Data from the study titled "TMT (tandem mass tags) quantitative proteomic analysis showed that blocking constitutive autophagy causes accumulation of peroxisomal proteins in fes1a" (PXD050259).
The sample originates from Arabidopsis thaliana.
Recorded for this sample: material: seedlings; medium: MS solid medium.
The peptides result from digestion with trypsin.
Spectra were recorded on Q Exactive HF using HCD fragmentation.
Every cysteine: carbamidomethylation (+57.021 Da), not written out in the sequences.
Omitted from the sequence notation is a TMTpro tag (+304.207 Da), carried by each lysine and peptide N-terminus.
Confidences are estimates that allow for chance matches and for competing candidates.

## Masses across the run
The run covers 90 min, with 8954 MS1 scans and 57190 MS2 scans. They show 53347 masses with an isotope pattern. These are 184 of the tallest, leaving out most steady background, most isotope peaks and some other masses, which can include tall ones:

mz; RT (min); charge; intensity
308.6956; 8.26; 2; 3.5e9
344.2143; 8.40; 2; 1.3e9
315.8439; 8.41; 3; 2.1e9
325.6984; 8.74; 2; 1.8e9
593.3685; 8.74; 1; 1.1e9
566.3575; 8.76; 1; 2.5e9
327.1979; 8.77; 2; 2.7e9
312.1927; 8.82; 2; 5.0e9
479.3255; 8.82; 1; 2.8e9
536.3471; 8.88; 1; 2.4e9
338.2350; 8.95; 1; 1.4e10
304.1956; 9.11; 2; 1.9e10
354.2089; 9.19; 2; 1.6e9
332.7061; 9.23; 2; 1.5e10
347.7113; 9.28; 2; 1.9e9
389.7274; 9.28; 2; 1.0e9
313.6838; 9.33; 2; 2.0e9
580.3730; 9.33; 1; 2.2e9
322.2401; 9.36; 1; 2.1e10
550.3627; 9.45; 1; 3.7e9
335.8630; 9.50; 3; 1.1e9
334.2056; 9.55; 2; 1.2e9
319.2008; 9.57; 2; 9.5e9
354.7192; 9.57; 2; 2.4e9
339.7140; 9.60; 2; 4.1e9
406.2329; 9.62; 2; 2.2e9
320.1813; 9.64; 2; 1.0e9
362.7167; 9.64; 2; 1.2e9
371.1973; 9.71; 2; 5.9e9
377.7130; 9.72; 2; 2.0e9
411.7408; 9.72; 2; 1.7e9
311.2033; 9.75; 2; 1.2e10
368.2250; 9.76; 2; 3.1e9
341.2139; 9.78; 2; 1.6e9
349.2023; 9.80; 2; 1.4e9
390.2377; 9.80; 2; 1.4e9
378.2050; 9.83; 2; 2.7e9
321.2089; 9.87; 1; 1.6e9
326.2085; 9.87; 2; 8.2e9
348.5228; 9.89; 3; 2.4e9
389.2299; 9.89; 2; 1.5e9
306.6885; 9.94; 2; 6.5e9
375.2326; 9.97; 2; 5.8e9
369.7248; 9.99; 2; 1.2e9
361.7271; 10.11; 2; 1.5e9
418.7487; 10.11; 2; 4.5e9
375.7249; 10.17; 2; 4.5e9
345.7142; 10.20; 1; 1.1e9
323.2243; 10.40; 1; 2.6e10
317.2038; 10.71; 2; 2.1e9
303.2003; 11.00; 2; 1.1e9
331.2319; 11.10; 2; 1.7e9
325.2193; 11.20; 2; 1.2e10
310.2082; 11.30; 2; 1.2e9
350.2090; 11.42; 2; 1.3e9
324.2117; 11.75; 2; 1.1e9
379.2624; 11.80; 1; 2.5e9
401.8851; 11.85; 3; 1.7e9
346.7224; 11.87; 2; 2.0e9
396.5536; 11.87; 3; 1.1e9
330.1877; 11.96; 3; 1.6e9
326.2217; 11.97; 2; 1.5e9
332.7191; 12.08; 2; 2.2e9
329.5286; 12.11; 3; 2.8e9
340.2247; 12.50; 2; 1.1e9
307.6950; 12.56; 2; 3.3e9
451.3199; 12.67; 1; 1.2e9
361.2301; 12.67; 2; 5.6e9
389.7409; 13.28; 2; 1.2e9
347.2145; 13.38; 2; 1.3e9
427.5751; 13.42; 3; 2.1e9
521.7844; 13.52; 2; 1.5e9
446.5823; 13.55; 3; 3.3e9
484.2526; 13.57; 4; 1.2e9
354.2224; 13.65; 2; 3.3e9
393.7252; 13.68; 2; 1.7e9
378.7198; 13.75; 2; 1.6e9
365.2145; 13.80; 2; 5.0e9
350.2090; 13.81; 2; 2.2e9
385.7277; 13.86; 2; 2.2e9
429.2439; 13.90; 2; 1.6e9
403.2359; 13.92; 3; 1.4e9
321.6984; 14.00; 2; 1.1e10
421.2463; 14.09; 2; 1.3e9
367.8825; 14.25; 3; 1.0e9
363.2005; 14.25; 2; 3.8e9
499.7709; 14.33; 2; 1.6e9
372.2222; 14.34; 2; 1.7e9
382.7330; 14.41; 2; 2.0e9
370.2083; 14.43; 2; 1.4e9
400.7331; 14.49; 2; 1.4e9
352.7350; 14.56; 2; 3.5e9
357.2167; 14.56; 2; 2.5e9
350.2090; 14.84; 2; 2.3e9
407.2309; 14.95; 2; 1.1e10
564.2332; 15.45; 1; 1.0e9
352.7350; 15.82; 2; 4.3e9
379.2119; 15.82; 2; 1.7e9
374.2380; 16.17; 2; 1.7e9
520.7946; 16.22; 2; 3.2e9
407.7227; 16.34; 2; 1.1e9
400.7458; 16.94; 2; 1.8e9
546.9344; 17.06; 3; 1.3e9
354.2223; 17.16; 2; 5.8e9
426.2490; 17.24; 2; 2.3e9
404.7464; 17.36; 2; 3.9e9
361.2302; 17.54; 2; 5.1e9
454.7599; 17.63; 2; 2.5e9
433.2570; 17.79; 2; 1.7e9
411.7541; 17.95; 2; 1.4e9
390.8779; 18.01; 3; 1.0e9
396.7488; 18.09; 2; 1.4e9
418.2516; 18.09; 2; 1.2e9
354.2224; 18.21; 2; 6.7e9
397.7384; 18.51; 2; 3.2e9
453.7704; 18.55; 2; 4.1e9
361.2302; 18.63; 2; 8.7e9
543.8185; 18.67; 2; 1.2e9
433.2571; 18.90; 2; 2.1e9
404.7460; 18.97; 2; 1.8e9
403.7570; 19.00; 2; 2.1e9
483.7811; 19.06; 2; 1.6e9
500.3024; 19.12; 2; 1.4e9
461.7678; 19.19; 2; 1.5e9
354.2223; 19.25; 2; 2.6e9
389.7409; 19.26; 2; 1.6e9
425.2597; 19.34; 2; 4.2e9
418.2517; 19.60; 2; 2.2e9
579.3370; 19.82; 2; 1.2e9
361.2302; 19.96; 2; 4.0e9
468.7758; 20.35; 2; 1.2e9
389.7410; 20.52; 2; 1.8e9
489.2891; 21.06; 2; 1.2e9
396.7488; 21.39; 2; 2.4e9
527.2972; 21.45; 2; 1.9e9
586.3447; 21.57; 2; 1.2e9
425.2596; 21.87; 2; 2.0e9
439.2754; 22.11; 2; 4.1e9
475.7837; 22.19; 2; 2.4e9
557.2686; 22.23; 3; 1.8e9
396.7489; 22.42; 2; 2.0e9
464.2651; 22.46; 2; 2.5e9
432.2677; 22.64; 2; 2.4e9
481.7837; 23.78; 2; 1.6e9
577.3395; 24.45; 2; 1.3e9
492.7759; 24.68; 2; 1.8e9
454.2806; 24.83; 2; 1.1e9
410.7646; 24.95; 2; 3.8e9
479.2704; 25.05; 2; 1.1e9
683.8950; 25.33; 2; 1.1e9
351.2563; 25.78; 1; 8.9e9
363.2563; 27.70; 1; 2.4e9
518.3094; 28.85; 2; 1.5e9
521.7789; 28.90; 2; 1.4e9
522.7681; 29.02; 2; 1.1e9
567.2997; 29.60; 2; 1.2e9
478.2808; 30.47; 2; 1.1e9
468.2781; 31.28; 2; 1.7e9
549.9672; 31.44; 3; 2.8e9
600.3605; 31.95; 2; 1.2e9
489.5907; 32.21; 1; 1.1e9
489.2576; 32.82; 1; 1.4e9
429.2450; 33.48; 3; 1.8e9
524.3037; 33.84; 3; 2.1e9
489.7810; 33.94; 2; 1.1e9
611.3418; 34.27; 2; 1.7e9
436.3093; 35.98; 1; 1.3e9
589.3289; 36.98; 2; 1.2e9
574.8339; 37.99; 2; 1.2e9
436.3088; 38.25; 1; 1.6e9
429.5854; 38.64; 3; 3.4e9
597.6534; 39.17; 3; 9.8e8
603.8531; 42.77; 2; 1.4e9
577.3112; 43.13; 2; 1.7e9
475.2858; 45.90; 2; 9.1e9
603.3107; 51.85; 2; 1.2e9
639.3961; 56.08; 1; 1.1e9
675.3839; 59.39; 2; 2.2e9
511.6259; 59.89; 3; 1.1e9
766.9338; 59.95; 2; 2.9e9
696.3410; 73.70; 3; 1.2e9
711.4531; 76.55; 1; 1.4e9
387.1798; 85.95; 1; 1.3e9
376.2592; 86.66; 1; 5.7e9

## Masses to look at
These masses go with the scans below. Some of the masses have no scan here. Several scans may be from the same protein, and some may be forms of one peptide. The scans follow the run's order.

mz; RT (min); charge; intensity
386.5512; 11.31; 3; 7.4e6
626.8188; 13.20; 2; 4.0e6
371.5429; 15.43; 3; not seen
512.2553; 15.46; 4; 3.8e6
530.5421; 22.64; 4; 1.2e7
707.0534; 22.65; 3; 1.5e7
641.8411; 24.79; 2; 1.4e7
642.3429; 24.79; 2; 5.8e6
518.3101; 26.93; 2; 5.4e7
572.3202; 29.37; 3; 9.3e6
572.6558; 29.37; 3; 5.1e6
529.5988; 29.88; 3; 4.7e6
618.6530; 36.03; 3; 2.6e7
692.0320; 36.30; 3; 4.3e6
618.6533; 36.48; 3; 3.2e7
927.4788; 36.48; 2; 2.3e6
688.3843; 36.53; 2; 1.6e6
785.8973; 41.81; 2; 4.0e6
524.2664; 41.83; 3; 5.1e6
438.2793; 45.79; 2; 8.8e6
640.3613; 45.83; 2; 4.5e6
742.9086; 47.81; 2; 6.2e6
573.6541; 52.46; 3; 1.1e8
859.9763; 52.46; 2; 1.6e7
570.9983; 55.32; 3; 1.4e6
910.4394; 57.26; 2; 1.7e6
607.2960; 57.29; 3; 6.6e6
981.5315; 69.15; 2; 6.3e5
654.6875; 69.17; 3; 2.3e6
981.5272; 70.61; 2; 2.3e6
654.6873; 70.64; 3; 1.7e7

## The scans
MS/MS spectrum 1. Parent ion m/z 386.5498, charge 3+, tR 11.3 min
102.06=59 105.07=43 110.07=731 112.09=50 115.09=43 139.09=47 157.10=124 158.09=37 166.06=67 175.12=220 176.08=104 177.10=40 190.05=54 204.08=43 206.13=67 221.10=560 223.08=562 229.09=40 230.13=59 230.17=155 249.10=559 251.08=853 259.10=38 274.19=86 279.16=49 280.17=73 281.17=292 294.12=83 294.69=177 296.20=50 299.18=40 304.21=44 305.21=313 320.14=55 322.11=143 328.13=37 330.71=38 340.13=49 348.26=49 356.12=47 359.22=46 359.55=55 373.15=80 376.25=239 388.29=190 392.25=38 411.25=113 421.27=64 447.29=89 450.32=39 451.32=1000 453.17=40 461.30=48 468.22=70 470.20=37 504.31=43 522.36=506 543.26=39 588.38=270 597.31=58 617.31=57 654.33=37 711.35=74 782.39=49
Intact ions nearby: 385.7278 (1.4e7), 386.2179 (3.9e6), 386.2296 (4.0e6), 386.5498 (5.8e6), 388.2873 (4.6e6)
Fragment annotation: y1 +R = 175.12; y2 +V = 274.19; y3 +H = 411.25; y3++ = 206.13; y5 +GE = 597.31; y6 +G = 654.33; y7 +G = 711.35; y8 +A = 782.39; b1 +A = 376.25; b2 +A = 447.29; b3 +G = 504.31; y1-NH3 = 158.09; a1 = 348.26; E immonium = 102.06; H immonium = 110.07; R-NH3 immonium = 112.09; cleaved tag = 305.21
Peptide matches: {"AAGGGEHVR": "high"}
Protein: Amino acid permease 6 (AAP6, P92934)

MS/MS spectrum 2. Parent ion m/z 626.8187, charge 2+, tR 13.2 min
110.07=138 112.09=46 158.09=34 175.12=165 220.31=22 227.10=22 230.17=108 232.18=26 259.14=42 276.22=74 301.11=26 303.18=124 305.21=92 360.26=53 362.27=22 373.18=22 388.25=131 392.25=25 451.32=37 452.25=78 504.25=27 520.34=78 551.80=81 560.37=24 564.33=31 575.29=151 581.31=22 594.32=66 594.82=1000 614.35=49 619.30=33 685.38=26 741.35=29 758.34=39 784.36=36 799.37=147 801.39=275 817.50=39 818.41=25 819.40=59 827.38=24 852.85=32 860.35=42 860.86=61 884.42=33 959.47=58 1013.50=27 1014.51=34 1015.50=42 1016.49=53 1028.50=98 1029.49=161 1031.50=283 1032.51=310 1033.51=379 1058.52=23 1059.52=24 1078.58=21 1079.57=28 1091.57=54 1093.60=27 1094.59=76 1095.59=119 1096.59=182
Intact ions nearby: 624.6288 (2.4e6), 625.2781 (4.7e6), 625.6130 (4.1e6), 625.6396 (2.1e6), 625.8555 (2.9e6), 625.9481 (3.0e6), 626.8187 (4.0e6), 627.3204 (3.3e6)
Fragment annotation: y1 +R = 175.12; y5 = 504.25; y6 +A = 575.29; y8 +PE = 801.39; b1 +M(+15.99) = 452.25; y1-NH3 = 158.09; y2-NH3 = 259.14; y3-NH3 = 373.18; y8-NH3 = 784.36; b3-CH4SO = 614.35; b4-CH4SO = 685.38; precursor-CH4SO++ = 594.82; R-NH3 immonium = 112.09; cleaved tag = 305.21
Peptide matches: {"M(+15.99)PEAGGNTR": "high"}
Protein: Monosaccharide-sensing protein 1 (MSSP1, Q96290)

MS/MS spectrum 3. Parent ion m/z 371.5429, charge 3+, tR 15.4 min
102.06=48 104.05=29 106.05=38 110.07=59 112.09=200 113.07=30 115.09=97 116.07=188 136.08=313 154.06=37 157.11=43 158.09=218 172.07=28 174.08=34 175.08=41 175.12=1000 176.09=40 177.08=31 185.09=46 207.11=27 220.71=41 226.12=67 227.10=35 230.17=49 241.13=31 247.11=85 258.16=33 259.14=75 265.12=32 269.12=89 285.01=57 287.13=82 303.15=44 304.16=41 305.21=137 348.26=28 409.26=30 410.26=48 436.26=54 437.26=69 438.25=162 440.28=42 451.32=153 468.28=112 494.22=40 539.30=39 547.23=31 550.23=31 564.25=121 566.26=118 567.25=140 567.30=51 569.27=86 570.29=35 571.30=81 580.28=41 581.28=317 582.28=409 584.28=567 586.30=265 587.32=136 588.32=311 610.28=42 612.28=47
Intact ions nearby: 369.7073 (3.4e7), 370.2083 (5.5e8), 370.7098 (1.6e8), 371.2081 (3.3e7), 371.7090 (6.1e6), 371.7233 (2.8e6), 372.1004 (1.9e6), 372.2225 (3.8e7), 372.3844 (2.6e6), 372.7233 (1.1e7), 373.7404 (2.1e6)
Fragment annotation: no assignments
Peptide matches: unknown

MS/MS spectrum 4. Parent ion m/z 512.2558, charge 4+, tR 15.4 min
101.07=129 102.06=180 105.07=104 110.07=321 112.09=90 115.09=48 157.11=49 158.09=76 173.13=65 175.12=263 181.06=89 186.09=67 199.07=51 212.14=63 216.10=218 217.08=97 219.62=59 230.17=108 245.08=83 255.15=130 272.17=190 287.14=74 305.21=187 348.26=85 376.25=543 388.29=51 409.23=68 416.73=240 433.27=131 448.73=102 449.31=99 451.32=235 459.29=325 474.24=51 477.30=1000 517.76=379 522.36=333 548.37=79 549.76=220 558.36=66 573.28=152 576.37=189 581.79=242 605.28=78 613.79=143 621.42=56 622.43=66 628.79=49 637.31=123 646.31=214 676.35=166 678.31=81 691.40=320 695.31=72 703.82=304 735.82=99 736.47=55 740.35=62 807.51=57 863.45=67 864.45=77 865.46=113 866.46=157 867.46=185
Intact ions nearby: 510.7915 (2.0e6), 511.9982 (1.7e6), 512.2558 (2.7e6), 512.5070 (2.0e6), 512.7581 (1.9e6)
Fragment annotation: y1 +R = 175.12; y2 +P = 272.17; y3 +H = 409.23; y6 +PSM(+15.99) = 740.35; y7++ +R = 448.73; y9++ +SD = 549.76; y10++ +Q = 613.79; y11++ +E = 678.31; y12++ +D = 735.82; b1 +A = 376.25; b2 +T = 477.30; b3 +V = 576.37; b4 +D = 691.40; y1-H2O = 157.11; y1-NH3 = 158.09; y2-NH3 = 255.15; y6-CH4SO = 676.35; y7-CH4SO++ = 416.73; y9-CH4SO++ = 517.76; y10-CH4SO++ = 581.79; y10-NH3++ = 605.28; y11-CH4SO++ = 646.31; y12-CH4SO++ = 703.82; b2-H2O = 459.29; b3-H2O = 558.36; a1 = 348.26; a2 = 449.31; a3 = 548.37; int QS = 216.10; int DE-CO = 217.08; int DE = 245.08; Q immonium = 101.07; E immonium = 102.06; H immonium = 110.07; R-NH3 immonium = 112.09; cleaved tag = 305.21
Peptide matches: {"ATVDEQSDRPSM(+15.99)HPR": "high"}
Protein: Probable protein S-acyltransferase 7 (PAT07, Q0WQK2)

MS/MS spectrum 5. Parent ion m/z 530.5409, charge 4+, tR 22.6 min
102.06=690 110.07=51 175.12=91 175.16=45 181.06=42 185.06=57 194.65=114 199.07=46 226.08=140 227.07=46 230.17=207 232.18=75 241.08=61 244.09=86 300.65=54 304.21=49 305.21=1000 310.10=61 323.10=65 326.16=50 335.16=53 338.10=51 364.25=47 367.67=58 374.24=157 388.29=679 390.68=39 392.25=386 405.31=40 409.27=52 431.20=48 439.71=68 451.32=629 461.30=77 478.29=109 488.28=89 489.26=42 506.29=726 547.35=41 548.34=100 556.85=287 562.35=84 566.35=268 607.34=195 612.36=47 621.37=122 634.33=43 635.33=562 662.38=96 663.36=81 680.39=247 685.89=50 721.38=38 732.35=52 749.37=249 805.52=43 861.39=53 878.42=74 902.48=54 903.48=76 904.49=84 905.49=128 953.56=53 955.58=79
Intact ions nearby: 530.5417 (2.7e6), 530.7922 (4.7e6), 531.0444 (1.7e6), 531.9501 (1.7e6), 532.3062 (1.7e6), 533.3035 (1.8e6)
Fragment annotation: y1 +K = 451.32; y2 +D = 566.35; y3 +N = 680.39; y4++ +K = 556.85; y5++ +E = 621.37; y6++ +E = 685.89; b1 +S = 392.25; b2 +N = 506.29; b3 +E = 635.33; b4 +N = 749.37; b5 +E = 878.42; y2-H2O = 548.34; y3-H2O = 662.38; y3-NH3 = 663.36; y5-H2O++ = 612.36; b2-H2O = 488.28; b2-NH3 = 489.26; b4-NH3 = 732.35; b5-NH3 = 861.39; a1 = 364.25; a2 = 478.29; a3 = 607.34; a4 = 721.38; int NE-H2O = 226.08; int NE = 244.09; int KN = 547.35; int EK = 562.35; E immonium = 102.06; cleaved tag = 305.21
Peptide matches: {"SNENEEKNDK": "high"}
Protein: 17.6 kDa class I heat shock protein 3 (HSP17.6C, P13853)

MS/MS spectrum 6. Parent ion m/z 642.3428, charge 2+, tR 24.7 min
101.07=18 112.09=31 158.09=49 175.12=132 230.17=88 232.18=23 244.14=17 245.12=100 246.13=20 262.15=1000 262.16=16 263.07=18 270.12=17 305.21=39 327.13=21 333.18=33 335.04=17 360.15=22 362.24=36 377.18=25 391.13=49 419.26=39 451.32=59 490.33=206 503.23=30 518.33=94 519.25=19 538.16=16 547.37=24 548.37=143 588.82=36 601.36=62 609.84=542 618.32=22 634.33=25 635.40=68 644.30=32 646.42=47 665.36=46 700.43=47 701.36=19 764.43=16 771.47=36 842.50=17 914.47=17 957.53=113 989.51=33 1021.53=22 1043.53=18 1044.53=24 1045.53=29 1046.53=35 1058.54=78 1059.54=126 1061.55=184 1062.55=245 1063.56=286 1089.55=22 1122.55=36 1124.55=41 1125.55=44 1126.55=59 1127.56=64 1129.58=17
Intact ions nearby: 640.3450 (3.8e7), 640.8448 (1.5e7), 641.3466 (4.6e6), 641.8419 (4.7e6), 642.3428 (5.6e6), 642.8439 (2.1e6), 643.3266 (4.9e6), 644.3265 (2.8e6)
Fragment annotation: y1 +R = 175.12; y2 +S = 262.15; y3 +D = 377.18; y5 +AA = 519.25; y6 +V = 618.32; b1 +G = 362.24; b2 +G = 419.26; b3 +V = 518.33; b4 +M(+15.99) = 665.36; b5 +V = 764.43; b8 +AAD = 1021.53; y1-NH3 = 158.09; y2-H2O = 244.14; y2-NH3 = 245.12; y3-NH3 = 360.15; y7-CH4SO = 701.36; b4-CH4SO = 601.36; b5-CH4SO = 700.43; b6-CH4SO = 771.47; b7-CH4SO = 842.50; b8-CH4SO = 957.53; a3 = 490.33; precursor-CH4SO++ = 609.84; R-NH3 immonium = 112.09; cleaved tag = 305.21
Peptide matches: {"GGVM(+15.99)VAADSR selected as M+1": "high"}
Protein: Proteasome subunit beta type-5-A (PBE1, O23717)

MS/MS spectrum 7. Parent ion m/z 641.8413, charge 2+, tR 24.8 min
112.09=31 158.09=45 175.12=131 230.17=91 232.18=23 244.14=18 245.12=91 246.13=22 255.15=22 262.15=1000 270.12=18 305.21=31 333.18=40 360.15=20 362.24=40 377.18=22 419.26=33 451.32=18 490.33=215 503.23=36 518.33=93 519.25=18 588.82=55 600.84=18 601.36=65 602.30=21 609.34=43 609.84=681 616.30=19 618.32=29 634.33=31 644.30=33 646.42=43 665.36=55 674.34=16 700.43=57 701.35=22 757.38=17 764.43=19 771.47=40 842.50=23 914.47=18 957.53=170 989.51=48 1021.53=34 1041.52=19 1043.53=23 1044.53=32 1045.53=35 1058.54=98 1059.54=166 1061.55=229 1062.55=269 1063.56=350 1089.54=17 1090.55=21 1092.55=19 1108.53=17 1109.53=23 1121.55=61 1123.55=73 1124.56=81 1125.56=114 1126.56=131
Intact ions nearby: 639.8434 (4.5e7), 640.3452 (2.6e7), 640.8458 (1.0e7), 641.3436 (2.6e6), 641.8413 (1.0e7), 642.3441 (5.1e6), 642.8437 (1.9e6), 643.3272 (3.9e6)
Fragment annotation: y1 +R = 175.12; y2 +S = 262.15; y3 +D = 377.18; y5 +AA = 519.25; y6 +V = 618.32; b1 +G = 362.24; b2 +G = 419.26; b3 +V = 518.33; b4 +M(+15.99) = 665.36; b5 +V = 764.43; b8 +AAD = 1021.53; y1-NH3 = 158.09; y2-H2O = 244.14; y2-NH3 = 245.12; y3-NH3 = 360.15; y7-CH4SO = 701.35; b4-CH4SO = 601.36; b5-CH4SO = 700.43; b6-CH4SO = 771.47; b7-CH4SO = 842.50; b8-CH4SO = 957.53; b9-H2O = 1090.55; a3 = 490.33; precursor-CH4SO++ = 609.84; R-NH3 immonium = 112.09; cleaved tag = 305.21
Peptide matches: {"GGVM(+15.99)VAADSR": "high"}
Protein: Proteasome subunit beta type-5-A (PBE1, O23717)

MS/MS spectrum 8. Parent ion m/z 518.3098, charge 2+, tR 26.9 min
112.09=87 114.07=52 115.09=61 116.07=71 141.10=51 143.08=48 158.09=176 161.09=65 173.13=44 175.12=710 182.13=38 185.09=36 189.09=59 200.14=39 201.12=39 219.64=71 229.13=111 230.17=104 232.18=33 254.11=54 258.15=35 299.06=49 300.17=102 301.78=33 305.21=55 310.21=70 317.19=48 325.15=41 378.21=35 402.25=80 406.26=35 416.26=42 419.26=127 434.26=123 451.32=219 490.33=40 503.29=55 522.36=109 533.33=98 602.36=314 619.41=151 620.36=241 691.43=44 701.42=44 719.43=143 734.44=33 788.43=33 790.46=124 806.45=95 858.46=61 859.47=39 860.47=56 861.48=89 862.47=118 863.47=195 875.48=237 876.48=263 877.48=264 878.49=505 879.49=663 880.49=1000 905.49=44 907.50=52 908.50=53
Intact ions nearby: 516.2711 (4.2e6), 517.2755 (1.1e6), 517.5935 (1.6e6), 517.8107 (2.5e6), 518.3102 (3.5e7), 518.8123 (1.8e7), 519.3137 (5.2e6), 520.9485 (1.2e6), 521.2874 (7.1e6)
Fragment annotation: y1 +R = 175.12; y3 +AA = 317.19; y4 +V = 416.26; y5 +S = 503.29; y6 +V = 602.36; b1 +E = 434.26; b2 +V = 533.33; b3 +S = 620.36; b4 +V = 719.43; b5 +A = 790.46; y1-NH3 = 158.09; y2-NH3 = 229.13; y3-NH3 = 300.17; b4-H2O = 701.42; a1 = 406.26; a4 = 691.43; int SVA = 258.15; R-NH3 immonium = 112.09; cleaved tag = 305.21
Peptide matches: {"EVSVAAR": "high"}
Protein: Histone deacetylase complex subunit SAP18 (At2g45640, O64644)

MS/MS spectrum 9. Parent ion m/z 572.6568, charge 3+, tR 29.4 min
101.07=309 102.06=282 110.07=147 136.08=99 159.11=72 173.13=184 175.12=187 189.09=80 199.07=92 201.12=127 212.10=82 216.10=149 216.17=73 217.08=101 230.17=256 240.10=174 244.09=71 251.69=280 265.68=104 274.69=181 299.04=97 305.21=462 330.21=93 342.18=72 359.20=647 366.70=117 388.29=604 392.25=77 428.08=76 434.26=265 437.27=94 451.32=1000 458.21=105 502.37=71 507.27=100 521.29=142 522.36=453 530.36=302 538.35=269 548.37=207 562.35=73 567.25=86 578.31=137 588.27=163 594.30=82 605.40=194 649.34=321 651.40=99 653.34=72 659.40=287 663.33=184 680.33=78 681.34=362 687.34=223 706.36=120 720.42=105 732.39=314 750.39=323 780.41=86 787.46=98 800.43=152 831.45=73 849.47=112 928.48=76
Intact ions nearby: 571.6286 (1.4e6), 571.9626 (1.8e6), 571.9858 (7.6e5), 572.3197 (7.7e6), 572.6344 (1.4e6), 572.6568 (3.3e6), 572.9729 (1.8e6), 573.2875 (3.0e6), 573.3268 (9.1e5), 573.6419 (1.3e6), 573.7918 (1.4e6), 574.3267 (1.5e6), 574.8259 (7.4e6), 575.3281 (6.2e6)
Fragment annotation: y1 +K = 451.32; y2 +A = 522.36; y3 +E = 651.40; b1 +E = 434.26; b2 +S = 521.29; b3 +Q = 649.34; b4 +T = 750.39; b5 +V = 849.47; b4-H2O = 732.39; b5-H2O = 831.45; Q immonium = 101.07; E immonium = 102.06; cleaved tag = 305.21
Peptide matches: {"ESQTVTNEAK selected as M+1": "high"}
Protein: Uncharacterized protein At4g37920 (At4g37920, Q84WN0)

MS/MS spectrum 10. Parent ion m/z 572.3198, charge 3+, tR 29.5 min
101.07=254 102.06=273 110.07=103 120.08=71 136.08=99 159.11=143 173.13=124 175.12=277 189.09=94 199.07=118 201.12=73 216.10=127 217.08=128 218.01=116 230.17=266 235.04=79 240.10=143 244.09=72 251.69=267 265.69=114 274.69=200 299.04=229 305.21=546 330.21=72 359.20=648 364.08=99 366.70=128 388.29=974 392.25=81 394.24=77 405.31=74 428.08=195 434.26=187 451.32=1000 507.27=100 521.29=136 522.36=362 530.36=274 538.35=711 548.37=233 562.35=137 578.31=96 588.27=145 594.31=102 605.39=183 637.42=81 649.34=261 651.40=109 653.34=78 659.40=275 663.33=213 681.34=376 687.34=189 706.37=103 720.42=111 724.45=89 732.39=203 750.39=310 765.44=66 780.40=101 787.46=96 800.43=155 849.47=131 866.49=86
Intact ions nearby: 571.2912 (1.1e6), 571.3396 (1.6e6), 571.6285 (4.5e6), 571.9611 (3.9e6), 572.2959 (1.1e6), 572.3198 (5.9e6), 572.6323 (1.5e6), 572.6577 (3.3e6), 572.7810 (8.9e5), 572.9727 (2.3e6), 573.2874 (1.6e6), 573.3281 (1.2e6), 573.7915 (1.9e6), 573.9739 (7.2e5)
Fragment annotation: y1 +K = 451.32; y2 +A = 522.36; y3 +E = 651.40; y4 +N = 765.44; y5 +T = 866.49; b1 +E = 434.26; b2 +S = 521.29; b3 +Q = 649.34; b4 +T = 750.39; b5 +V = 849.47; b4-H2O = 732.39; Q immonium = 101.07; E immonium = 102.06; cleaved tag = 305.21
Peptide matches: {"ESQTVTNEAK": "high"}
Protein: Uncharacterized protein At4g37920 (At4g37920, Q84WN0)
Probably co-isolated: SDSSVSEDGPK [z=3] - b2 = 507.27; y2 = 548.37; b3 = 594.31; y3 = 605.39; b4 = 681.34; y4 = 720.42; b5 = 780.40

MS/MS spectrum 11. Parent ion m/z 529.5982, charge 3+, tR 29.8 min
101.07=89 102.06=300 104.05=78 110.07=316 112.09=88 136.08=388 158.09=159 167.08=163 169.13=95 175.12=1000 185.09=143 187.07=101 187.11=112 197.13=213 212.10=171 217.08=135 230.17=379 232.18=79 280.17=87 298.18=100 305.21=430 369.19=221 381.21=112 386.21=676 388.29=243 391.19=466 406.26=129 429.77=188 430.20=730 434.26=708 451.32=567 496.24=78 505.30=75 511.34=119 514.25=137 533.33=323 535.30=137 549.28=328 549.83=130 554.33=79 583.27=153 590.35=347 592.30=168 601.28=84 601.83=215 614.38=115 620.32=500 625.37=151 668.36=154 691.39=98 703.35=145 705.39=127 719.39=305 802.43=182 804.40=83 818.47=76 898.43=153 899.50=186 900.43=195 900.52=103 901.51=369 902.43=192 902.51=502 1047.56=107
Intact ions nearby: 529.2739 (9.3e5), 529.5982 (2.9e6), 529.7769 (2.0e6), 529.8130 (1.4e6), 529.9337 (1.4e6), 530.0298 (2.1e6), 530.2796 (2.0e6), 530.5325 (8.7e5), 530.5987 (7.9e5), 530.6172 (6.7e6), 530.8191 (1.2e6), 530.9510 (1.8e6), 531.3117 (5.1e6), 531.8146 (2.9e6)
Fragment annotation: y1 +R = 175.12; y3 +PN = 386.21; y4 +Y = 549.28; y5 +A = 620.32; b1 +E = 434.26; b2 +V = 533.33; b3 +G = 590.35; b4 +E = 719.39; y1-NH3 = 158.09; y3-NH3 = 369.19; y7-CH4SO = 804.40; b5-H2O = 802.43; a1 = 406.26; a4 = 691.39; E immonium = 102.06; M immonium = 104.05; R-NH3 immonium = 112.09; Y immonium = 136.08; cleaved tag = 305.21
Peptide matches: {"EVGETM(+15.99)AYPNR": "high"}
Protein: Histone deacetylase complex subunit SAP18 (At2g45640, O64644)

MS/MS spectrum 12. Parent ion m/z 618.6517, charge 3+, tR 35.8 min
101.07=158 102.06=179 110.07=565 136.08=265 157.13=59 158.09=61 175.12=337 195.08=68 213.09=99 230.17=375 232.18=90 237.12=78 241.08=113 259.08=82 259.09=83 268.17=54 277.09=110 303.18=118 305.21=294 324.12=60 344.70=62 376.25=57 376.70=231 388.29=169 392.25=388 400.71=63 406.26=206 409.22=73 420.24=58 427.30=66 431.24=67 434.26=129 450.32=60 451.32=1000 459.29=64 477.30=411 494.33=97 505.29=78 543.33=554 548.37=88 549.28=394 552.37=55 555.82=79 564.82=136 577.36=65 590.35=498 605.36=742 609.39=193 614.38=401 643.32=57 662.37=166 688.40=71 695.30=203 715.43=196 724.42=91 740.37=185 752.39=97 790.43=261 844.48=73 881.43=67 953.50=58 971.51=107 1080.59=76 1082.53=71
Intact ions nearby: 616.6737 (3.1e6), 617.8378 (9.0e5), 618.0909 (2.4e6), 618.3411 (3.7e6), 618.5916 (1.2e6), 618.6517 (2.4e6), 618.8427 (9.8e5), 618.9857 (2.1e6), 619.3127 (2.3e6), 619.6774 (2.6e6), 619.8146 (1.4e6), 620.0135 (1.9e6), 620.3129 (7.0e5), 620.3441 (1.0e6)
Fragment annotation: y1 +K = 451.32; y2 +Y = 614.38; y3 +T = 715.43; y4 +E = 844.48; b1 +T = 406.26; b2 +A = 477.30; b3 +Q = 605.36; b4 +M(+15.99) = 752.39; b5 +E = 881.43; b2-H2O = 459.29; b4-CH4SO = 688.40; a3 = 577.36; Q immonium = 101.07; E immonium = 102.06; Y immonium = 136.08; cleaved tag = 305.21
Peptide matches: {"TAQM(+15.99)EEETYK": "high"}
Protein: Temperature-induced lipocalin-1 (TIL, Q9FGT8)

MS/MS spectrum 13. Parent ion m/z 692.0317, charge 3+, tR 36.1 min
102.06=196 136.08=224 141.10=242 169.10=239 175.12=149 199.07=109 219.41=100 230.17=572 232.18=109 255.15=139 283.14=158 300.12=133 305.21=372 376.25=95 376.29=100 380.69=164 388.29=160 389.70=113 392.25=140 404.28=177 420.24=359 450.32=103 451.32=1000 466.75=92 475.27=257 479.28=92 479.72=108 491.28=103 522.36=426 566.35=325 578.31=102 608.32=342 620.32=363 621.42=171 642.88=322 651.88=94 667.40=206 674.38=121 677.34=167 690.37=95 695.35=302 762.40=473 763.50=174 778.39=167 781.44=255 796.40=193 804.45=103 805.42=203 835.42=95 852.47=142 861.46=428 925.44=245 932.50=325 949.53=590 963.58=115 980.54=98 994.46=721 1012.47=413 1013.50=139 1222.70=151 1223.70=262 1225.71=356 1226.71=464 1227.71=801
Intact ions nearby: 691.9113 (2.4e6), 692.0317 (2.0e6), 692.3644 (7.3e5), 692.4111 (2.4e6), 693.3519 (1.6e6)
Fragment annotation: y1 +K = 451.32; y2 +D = 566.35; y3 +T = 667.40; y4 +N = 781.44; y5 +A = 852.47; y6 +P = 949.53; y6++ = 475.27; y10++ = 690.37; b1 +S = 392.25; b2 +S = 479.28; b3 +E = 608.32; b4 +S = 695.35; b5 +T = 796.40; b6 +E = 925.44; b7 +S = 1012.47; y6-NH3 = 932.50; y6-NH3++ = 466.75; b4-H2O = 677.34; b5-H2O = 778.39; b7-H2O = 994.46; int PAN = 283.14; E immonium = 102.06; cleaved tag = 305.21
Peptide matches: {"SSESTESIPANTDK": "high"}
Protein: E3 UFM1-protein ligase 1 homolog (At3g46220, Q9LX73)

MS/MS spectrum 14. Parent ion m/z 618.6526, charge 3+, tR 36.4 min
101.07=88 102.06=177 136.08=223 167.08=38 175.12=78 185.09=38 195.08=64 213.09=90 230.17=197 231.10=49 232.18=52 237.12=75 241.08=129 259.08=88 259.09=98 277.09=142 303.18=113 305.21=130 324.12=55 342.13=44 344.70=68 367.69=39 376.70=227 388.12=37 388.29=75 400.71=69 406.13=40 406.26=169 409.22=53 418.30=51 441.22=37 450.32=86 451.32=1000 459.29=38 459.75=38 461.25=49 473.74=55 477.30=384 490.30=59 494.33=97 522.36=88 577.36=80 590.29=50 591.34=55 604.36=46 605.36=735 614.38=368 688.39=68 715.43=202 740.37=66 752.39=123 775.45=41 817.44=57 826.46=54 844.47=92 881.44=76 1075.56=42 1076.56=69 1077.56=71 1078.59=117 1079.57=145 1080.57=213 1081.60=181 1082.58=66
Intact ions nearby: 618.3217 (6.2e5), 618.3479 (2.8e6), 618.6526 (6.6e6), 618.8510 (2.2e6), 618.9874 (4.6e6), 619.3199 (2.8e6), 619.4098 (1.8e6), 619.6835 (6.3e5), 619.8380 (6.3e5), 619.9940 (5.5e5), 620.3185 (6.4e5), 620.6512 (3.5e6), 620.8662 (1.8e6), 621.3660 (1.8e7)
Same precursor as scan 12. Shared peaks include that scan's b2, b3, b4, b5, y1, y2, y3 and y4.
Fragment annotation: y1 +K = 451.32; y2 +Y = 614.38; y3 +T = 715.43; y4 +E = 844.47; b1 +T = 406.26; b2 +A = 477.30; b3 +Q = 605.36; b4 +M(+15.99) = 752.39; b5 +E = 881.44; y4-H2O = 826.46; b2-H2O = 459.29; b4-CH4SO = 688.39; b5-CH4SO = 817.44; a3 = 577.36; int ET-H2O = 213.09; int ET = 231.10; int EE-H2O = 241.08; int M(+15.99)E-H2O = 259.08; int EE = 259.09; int M(+15.99)E = 277.09; int M(+15.99)EE-H2O = 388.12; int M(+15.99)EE = 406.13; Q immonium = 101.07; E immonium = 102.06; Y immonium = 136.08; cleaved tag = 305.21
Peptide matches: {"TAQM(+15.99)EEETYK": "high"}
Protein: Temperature-induced lipocalin-1 (TIL, Q9FGT8)

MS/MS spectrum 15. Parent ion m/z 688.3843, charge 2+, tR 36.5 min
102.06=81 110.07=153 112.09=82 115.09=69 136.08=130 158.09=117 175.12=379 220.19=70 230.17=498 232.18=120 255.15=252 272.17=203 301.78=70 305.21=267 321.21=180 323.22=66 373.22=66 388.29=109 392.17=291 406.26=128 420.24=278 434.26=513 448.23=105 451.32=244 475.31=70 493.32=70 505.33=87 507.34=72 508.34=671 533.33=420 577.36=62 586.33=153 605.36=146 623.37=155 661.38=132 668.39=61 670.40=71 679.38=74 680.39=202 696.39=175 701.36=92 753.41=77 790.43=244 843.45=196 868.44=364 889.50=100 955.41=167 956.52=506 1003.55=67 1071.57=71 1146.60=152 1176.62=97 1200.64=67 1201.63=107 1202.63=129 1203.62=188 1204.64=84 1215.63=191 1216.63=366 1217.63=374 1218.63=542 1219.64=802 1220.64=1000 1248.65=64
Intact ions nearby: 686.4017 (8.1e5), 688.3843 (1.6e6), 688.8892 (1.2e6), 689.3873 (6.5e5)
Fragment annotation: y1 +R = 175.12; y2 +P = 272.17; y3 +T = 373.22; y5 +VN = 586.33; y8 +LQE = 956.52; b1 +D = 420.24; b2 +L = 533.33; b3 +Q = 661.38; b4 +E = 790.43; b5 +V = 889.50; b6 +N = 1003.55; b8 +TP = 1201.63; y1-NH3 = 158.09; y2-NH3 = 255.15; a2 = 505.33; precursor-H2O++ = 679.38; E immonium = 102.06; R-NH3 immonium = 112.09; cleaved tag = 305.21; b8 iso1 = 1202.63
Peptide matches: {"DLQEVNTPR": "fairly high"}
Protein: Protein TPLATE (TPLATE, F4J8D3)

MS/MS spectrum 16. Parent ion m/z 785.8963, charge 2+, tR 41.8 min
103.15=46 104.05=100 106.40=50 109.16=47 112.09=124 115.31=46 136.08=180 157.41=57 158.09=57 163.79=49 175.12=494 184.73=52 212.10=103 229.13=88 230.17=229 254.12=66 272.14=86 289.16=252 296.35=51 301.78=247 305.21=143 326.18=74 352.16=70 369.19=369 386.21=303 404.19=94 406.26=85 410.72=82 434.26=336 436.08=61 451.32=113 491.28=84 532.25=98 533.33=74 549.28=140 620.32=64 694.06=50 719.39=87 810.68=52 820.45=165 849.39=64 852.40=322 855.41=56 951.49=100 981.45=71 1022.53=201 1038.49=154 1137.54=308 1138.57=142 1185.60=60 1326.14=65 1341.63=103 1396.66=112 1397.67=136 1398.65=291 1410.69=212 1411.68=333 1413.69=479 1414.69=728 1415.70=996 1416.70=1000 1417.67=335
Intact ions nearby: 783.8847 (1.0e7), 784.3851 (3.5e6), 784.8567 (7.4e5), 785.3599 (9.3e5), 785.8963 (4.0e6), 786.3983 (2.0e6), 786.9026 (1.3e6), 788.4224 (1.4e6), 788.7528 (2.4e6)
Relative to scan 11, this peptide measures about 15.99 Da lighter. Shared peaks include scan 11's b1, b2, b4, y1, y3, y4 and y5.
Fragment annotation: y1 +R = 175.12; y2 +N = 289.16; y3 +P = 386.21; y4 +Y = 549.28; y5 +A = 620.32; y7 +TM = 852.40; y8 +E = 981.45; y9 +G = 1038.49; y10 +V = 1137.54; b1 +E = 434.26; b2 +V = 533.33; b4 +GE = 719.39; b5 +T = 820.45; b6 +M = 951.49; b7 +A = 1022.53; b8 +Y = 1185.60; b10 +PN = 1396.66; y1-NH3 = 158.09; y2-NH3 = 272.14; y3-NH3 = 369.19; y4-NH3 = 532.25; a1 = 406.26; M immonium = 104.05; R-NH3 immonium = 112.09; Y immonium = 136.08; cleaved tag = 305.21; b10 iso1 = 1397.67
Peptide matches: {"EVGETMAYPNR": "high"}
Protein: Histone deacetylase complex subunit SAP18 (At2g45640, O64644)

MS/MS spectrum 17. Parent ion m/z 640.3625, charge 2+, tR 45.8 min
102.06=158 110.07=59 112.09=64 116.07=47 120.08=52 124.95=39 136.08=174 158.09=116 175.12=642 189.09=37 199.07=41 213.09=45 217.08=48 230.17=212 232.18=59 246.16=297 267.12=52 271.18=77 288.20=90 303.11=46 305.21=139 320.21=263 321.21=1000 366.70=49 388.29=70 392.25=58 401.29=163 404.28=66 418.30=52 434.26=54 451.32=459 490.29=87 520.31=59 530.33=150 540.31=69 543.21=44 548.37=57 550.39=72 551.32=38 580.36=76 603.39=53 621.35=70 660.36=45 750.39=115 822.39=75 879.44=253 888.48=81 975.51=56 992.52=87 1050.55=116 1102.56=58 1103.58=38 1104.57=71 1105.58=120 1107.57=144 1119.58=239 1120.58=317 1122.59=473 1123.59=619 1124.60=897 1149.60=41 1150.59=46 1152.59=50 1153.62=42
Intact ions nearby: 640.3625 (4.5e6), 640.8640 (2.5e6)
Fragment annotation: y1 +R = 175.12; y2 +L = 288.20; y3 +L = 401.29; y4 +E = 530.33; y8 = 888.48; b1 +S = 392.25; b3 +GA = 520.31; b4 +T = 621.35; b5 +E = 750.39; b6 +E = 879.44; b7 +L = 992.52; y1-NH3 = 158.09; y2-NH3 = 271.18; E immonium = 102.06; R-NH3 immonium = 112.09; cleaved tag = 305.21
Peptide matches: {"SGATEELLR": "high"}
Protein: Probable arabinose 5-phosphate isomerase (SETH3, Q9M1T1)

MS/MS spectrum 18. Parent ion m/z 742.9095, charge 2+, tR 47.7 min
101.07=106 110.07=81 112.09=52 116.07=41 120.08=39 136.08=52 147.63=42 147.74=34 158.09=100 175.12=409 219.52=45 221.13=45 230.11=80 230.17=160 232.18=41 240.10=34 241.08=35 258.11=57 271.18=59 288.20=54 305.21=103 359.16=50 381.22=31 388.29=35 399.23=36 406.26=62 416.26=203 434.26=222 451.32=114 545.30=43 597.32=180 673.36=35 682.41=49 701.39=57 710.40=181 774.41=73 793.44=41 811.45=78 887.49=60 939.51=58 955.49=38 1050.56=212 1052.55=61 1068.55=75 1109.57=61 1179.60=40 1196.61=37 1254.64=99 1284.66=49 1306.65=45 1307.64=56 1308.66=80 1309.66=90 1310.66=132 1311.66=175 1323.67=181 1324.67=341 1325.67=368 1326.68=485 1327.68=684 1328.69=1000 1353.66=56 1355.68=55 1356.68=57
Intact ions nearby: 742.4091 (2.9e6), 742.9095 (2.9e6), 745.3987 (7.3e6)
Fragment annotation: y1 +R = 175.12; y2 +L = 288.20; y3 +Q = 416.26; y4 +E = 545.30; y5 +Q = 673.36; y6 +T = 774.41; y7 +I = 887.49; y8 +Y = 1050.56; b1 +E = 434.26; b2 +Y = 597.32; b3 +I = 710.40; b4 +T = 811.45; b5 +Q = 939.51; b6 +E = 1068.55; b7 +Q = 1196.61; y1-NH3 = 158.09; y2-NH3 = 271.18; y3-NH3 = 399.23; b4-H2O = 793.44; a1 = 406.26; a3 = 682.41; int TQE = 359.16; Q immonium = 101.07; R-NH3 immonium = 112.09; Y immonium = 136.08; cleaved tag = 305.21
Peptide matches: {"EYITQEQLR selected as M+1": "high"}
Protein: E3 UFM1-protein ligase 1 homolog (At3g46220, Q9LX73)

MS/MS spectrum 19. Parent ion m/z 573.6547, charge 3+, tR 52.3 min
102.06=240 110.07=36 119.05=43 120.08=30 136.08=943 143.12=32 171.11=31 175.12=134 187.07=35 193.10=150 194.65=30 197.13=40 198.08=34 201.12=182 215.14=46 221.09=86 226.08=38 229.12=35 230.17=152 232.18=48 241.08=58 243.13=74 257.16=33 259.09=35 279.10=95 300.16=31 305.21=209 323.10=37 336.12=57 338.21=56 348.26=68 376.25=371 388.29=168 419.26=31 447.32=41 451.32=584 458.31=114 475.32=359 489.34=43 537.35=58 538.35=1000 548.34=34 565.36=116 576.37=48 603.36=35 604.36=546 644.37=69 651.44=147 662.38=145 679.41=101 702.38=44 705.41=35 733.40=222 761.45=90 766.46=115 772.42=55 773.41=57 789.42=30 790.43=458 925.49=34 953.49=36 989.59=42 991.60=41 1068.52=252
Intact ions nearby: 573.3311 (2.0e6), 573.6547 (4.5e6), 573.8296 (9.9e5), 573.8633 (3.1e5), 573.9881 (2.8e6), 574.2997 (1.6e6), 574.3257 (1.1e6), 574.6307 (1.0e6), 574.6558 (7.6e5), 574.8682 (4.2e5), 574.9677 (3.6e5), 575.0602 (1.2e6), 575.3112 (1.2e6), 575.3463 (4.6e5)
Fragment annotation: y1 +K = 451.32; y2 +S = 538.35; y3 +I = 651.44; y4 +D = 766.46; b1 +A = 376.25; b2 +V = 475.32; b3 +E = 604.36; b4 +E = 733.40; b5 +G = 790.43; b6 +Y = 953.49; b7 +D = 1068.52; b5-H2O = 772.42; a1 = 348.26; a2 = 447.32; a3 = 576.37; a4 = 705.41; a6 = 925.49; int EG = 187.07; int GY-CO = 193.10; int IS = 201.12; int GY = 221.09; int VE = 229.12; int EE-H2O = 241.08; int EE = 259.09; int YD = 279.10; int GYD = 336.12; E immonium = 102.06; Y immonium = 136.08; cleaved tag = 305.21
Peptide matches: {"AVEEGYDISK": "high"}
Protein: Temperature-induced lipocalin-1 (TIL, Q9FGT8)

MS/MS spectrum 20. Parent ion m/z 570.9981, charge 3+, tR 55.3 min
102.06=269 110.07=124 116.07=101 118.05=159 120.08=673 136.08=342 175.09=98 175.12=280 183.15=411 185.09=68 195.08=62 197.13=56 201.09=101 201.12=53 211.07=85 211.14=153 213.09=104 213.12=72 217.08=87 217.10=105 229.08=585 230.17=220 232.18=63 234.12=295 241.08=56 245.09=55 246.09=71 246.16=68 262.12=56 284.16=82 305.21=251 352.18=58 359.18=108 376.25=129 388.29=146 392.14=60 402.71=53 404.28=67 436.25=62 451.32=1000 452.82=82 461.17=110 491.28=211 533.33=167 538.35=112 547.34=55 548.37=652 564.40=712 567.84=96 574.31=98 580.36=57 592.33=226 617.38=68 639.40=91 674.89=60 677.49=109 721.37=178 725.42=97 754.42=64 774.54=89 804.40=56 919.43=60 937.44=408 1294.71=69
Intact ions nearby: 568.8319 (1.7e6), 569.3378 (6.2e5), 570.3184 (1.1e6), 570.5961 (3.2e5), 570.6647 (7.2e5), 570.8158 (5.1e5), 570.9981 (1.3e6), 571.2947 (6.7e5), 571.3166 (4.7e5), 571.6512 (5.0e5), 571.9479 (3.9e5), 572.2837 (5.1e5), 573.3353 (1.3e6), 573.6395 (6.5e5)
Fragment annotation: y1 +K = 451.32; y2 +L = 564.40; y3 +I = 677.49; y4 +P = 774.54; b1 +A = 376.25; b2 +D = 491.28; b3 +T = 592.33; b4 +E = 721.37; b6 +TD = 937.44; b3-H2O = 574.31; b5-H2O = 804.40; b6-H2O = 919.43; E immonium = 102.06; cleaved tag = 305.21
Peptide matches: {"ADTETDPILK": "high"}
Protein: Uncharacterized protein At4g37920 (At4g37920, Q84WN0)

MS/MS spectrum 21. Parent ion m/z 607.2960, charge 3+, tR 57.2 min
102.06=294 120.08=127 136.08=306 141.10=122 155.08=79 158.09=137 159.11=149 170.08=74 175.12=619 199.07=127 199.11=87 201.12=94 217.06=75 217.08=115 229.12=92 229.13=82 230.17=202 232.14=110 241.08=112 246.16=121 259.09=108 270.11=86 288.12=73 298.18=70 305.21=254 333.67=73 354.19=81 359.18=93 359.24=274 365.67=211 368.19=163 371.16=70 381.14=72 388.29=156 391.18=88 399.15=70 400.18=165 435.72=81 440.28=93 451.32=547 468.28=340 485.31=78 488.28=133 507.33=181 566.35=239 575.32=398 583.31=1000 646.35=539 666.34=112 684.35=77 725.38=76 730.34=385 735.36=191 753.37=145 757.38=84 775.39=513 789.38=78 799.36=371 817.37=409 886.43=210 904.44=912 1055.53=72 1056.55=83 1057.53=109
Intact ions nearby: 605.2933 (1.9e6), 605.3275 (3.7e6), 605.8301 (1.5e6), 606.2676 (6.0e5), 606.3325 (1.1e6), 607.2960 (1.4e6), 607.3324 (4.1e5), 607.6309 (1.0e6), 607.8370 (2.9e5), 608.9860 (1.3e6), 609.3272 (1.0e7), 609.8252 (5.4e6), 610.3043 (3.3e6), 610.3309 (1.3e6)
Fragment annotation: y1 +R = 175.12; y2 +A = 246.16; y3 +L = 359.24; y4 +E = 488.28; y5 +S = 575.32; y6 +A = 646.35; y7 +E = 775.39; y8 +E = 904.44; b1 +Y = 468.28; b2 +D = 583.31; b3 +M(+15.99) = 730.34; b4 +S = 817.37; y1-NH3 = 158.09; y2-NH3 = 229.13; y7-H2O = 757.38; y8-H2O = 886.43; b3-CH4SO = 666.34; b4-CH4SO = 753.37; b4-H2O = 799.36; a1 = 440.28; a4 = 789.38; int SE-H2O = 199.07; int VE-CO = 201.12; int SE = 217.08; int VE = 229.12; int EE-H2O = 241.08; int EE = 259.09; int EAS-H2O = 270.11; int EAS = 288.12; E immonium = 102.06; Y immonium = 136.08; cleaved tag = 305.21
Peptide matches: {"YDM(+15.99)SVEEASELAR": "high"}
Protein: Proteasome subunit beta type-5-A (PBE1, O23717)

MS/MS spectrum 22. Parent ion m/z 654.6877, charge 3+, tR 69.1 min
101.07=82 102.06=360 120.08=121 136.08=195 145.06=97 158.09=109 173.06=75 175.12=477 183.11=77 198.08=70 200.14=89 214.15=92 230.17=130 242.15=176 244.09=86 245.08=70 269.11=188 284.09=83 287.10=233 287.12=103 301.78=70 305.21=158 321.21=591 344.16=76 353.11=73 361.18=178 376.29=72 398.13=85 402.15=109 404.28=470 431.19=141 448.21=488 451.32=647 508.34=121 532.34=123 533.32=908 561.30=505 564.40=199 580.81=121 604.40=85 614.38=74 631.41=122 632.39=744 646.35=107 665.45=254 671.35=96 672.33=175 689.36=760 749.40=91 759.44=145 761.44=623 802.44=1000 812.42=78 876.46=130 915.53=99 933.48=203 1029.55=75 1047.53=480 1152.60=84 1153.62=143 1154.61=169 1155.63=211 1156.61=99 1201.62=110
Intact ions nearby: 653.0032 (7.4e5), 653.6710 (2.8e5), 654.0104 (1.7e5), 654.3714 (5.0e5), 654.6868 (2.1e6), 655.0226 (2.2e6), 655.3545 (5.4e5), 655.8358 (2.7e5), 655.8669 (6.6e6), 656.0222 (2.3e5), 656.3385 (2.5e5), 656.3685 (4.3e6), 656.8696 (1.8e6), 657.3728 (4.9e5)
Fragment annotation: y1 +R = 175.12; y3 +GE = 361.18; y4 +S = 448.21; y5 +I = 561.30; y6 +Q = 689.36; y7 +L = 802.44; y8 +I = 915.53; y11 +DGN = 1201.62; b1 +V = 404.28; b2 +E = 533.32; b3 +V = 632.39; b4 +E = 761.44; b5 +D = 876.46; b6 +G = 933.48; b7 +N = 1047.53; y1-NH3 = 158.09; y3-NH3 = 344.16; y4-NH3 = 431.19; y6-H2O = 671.35; y6-NH3 = 672.33; b3-H2O = 614.38; a1 = 376.29; a3 = 604.40; int SG = 145.06; int DG = 173.06; int LQ-CO = 214.15; int LQ = 242.15; int ED = 245.08; int DGN = 287.10; Q immonium = 101.07; E immonium = 102.06; cleaved tag = 305.21
Peptide matches: {"VEVEDGNILQISGER": "high"}
Protein: 17.6 kDa class I heat shock protein 3 (HSP17.6C, P13853) (or a close relative)

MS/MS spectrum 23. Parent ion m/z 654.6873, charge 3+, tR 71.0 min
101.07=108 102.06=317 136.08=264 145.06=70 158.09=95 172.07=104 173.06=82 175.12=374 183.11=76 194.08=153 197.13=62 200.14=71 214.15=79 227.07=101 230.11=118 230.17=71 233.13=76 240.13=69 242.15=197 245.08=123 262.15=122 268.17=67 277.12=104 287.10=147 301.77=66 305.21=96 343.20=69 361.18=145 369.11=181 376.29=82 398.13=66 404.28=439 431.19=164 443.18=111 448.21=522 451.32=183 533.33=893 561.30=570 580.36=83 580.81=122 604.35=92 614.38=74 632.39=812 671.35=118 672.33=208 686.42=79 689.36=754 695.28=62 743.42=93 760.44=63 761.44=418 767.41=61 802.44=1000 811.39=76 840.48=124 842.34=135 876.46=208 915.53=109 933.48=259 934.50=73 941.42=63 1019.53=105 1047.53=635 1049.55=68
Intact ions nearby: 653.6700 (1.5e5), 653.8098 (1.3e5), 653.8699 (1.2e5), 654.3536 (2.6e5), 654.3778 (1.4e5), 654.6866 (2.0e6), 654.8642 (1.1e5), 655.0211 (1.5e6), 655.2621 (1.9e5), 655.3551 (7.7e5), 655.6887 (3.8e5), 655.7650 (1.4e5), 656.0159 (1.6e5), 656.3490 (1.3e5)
Same precursor as scan 22, but 2 min later. Recurring here: scan 22's b7, y1, y3, y4, y5, y6, y7 and y8.
Fragment annotation: y1 +R = 175.12; y3 +GE = 361.18; y4 +S = 448.21; y5 +I = 561.30; y6 +Q = 689.36; y7 +L = 802.44; y8 +I = 915.53; b1 +V = 404.28; b2 +E = 533.33; b3 +V = 632.39; b4 +E = 761.44; b5 +D = 876.46; b6 +G = 933.48; b7 +N = 1047.53; y1-NH3 = 158.09; y4-NH3 = 431.19; y6-H2O = 671.35; y6-NH3 = 672.33; b3-H2O = 614.38; b4-H2O = 743.42; a1 = 376.29; a7 = 1019.53; int SG = 145.06; int GN = 172.07; int DG = 173.06; int LQ-CO = 214.15; int ED-H2O = 227.07; int LQ = 242.15; int ED = 245.08; int DGN = 287.10; Q immonium = 101.07; E immonium = 102.06; cleaved tag = 305.21
Peptide matches: {"VEVEDGNILQISGER": "high"}
Protein: 17.6 kDa class I heat shock protein 3 (HSP17.6C, P13853) (or a close relative)

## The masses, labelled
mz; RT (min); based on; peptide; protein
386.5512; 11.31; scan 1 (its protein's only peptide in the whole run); AAGGGEHVR; AAP6 (rests on one peptide)
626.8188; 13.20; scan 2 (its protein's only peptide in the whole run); M(+15.99)PEAGGNTR; MSSP1 (rests on one peptide)
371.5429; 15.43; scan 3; not assigned; -
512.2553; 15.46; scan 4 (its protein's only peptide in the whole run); ATVDEQSDRPSM(+15.99)HPR; PAT07 (rests on one peptide)
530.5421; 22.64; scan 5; SNENEEKNDK; HSP17.6C
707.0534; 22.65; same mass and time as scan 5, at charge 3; SNENEEKNDK; HSP17.6C
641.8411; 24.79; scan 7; GGVM(+15.99)VAADSR; PBE1
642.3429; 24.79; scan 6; GGVM(+15.99)VAADSR selected as M+1; PBE1
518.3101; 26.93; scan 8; EVSVAAR; At2g45640
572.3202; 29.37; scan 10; ESQTVTNEAK; At4g37920
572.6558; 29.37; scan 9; ESQTVTNEAK selected as M+1; At4g37920
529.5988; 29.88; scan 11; EVGETM(+15.99)AYPNR; At2g45640
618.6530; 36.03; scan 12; TAQM(+15.99)EEETYK; TIL
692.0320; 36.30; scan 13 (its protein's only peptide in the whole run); SSESTESIPANTDK; At3g46220 (rests on one peptide)
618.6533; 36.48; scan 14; TAQM(+15.99)EEETYK; TIL
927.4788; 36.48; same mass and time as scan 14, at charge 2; TAQM(+15.99)EEETYK; TIL
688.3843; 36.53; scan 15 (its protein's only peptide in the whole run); DLQEVNTPR; TPLATE (rests on one peptide)
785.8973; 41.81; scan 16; EVGETMAYPNR; At2g45640
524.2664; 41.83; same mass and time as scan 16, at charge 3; EVGETMAYPNR; At2g45640
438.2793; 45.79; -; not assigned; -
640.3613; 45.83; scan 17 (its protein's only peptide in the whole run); SGATEELLR; SETH3 (rests on one peptide)
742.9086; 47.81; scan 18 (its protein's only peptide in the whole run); EYITQEQLR selected as M+1; At3g46220 (rests on one peptide)
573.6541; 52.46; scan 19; AVEEGYDISK; TIL
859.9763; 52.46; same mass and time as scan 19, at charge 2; AVEEGYDISK; TIL
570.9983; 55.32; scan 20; ADTETDPILK; At4g37920
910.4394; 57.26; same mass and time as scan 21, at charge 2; YDM(+15.99)SVEEASELAR; PBE1
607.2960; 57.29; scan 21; YDM(+15.99)SVEEASELAR; PBE1
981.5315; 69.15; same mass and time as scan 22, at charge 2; VEVEDGNILQISGER; HSP17.6C (or a close relative)
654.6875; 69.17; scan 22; VEVEDGNILQISGER; HSP17.6C (or a close relative)
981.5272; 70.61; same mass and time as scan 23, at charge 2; VEVEDGNILQISGER; HSP17.6C (or a close relative)
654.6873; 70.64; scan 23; VEVEDGNILQISGER; HSP17.6C (or a close relative)

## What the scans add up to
- Scans 5, 22 and 23: 2 peptides of 17.6 kDa class I heat shock protein 3 (HSP17.6C, P13853). These scans cover residues 77-101 of its 157 residues. 1 of the peptides could also come from a close relative.
- Scans 6, 7 and 21: 2 peptides of Proteasome subunit beta type-5-A (PBE1, O23717). These scans cover residues 67-76 and 202-214 of its 274 residues.
- Scans 8, 11 and 16: 2 peptides of Histone deacetylase complex subunit SAP18 (At2g45640, O64644). These scans cover residues 88-94 and 117-127 of its 152 residues.
- Scans 9, 10 and 20: 2 peptides of Uncharacterized protein At4g37920 (At4g37920, Q84WN0). These scans cover residues 129-138 and 280-289 of its 427 residues.
- Scans 12, 14 and 19: 2 peptides of Temperature-induced lipocalin-1 (TIL, Q9FGT8). These scans cover residues 130-139 and 145-154 of its 186 residues.
- Scans 13 and 18: 2 peptides of E3 UFM1-protein ligase 1 homolog (At3g46220, Q9LX73). These scans cover residues 54-62 and 403-416 of its 804 residues.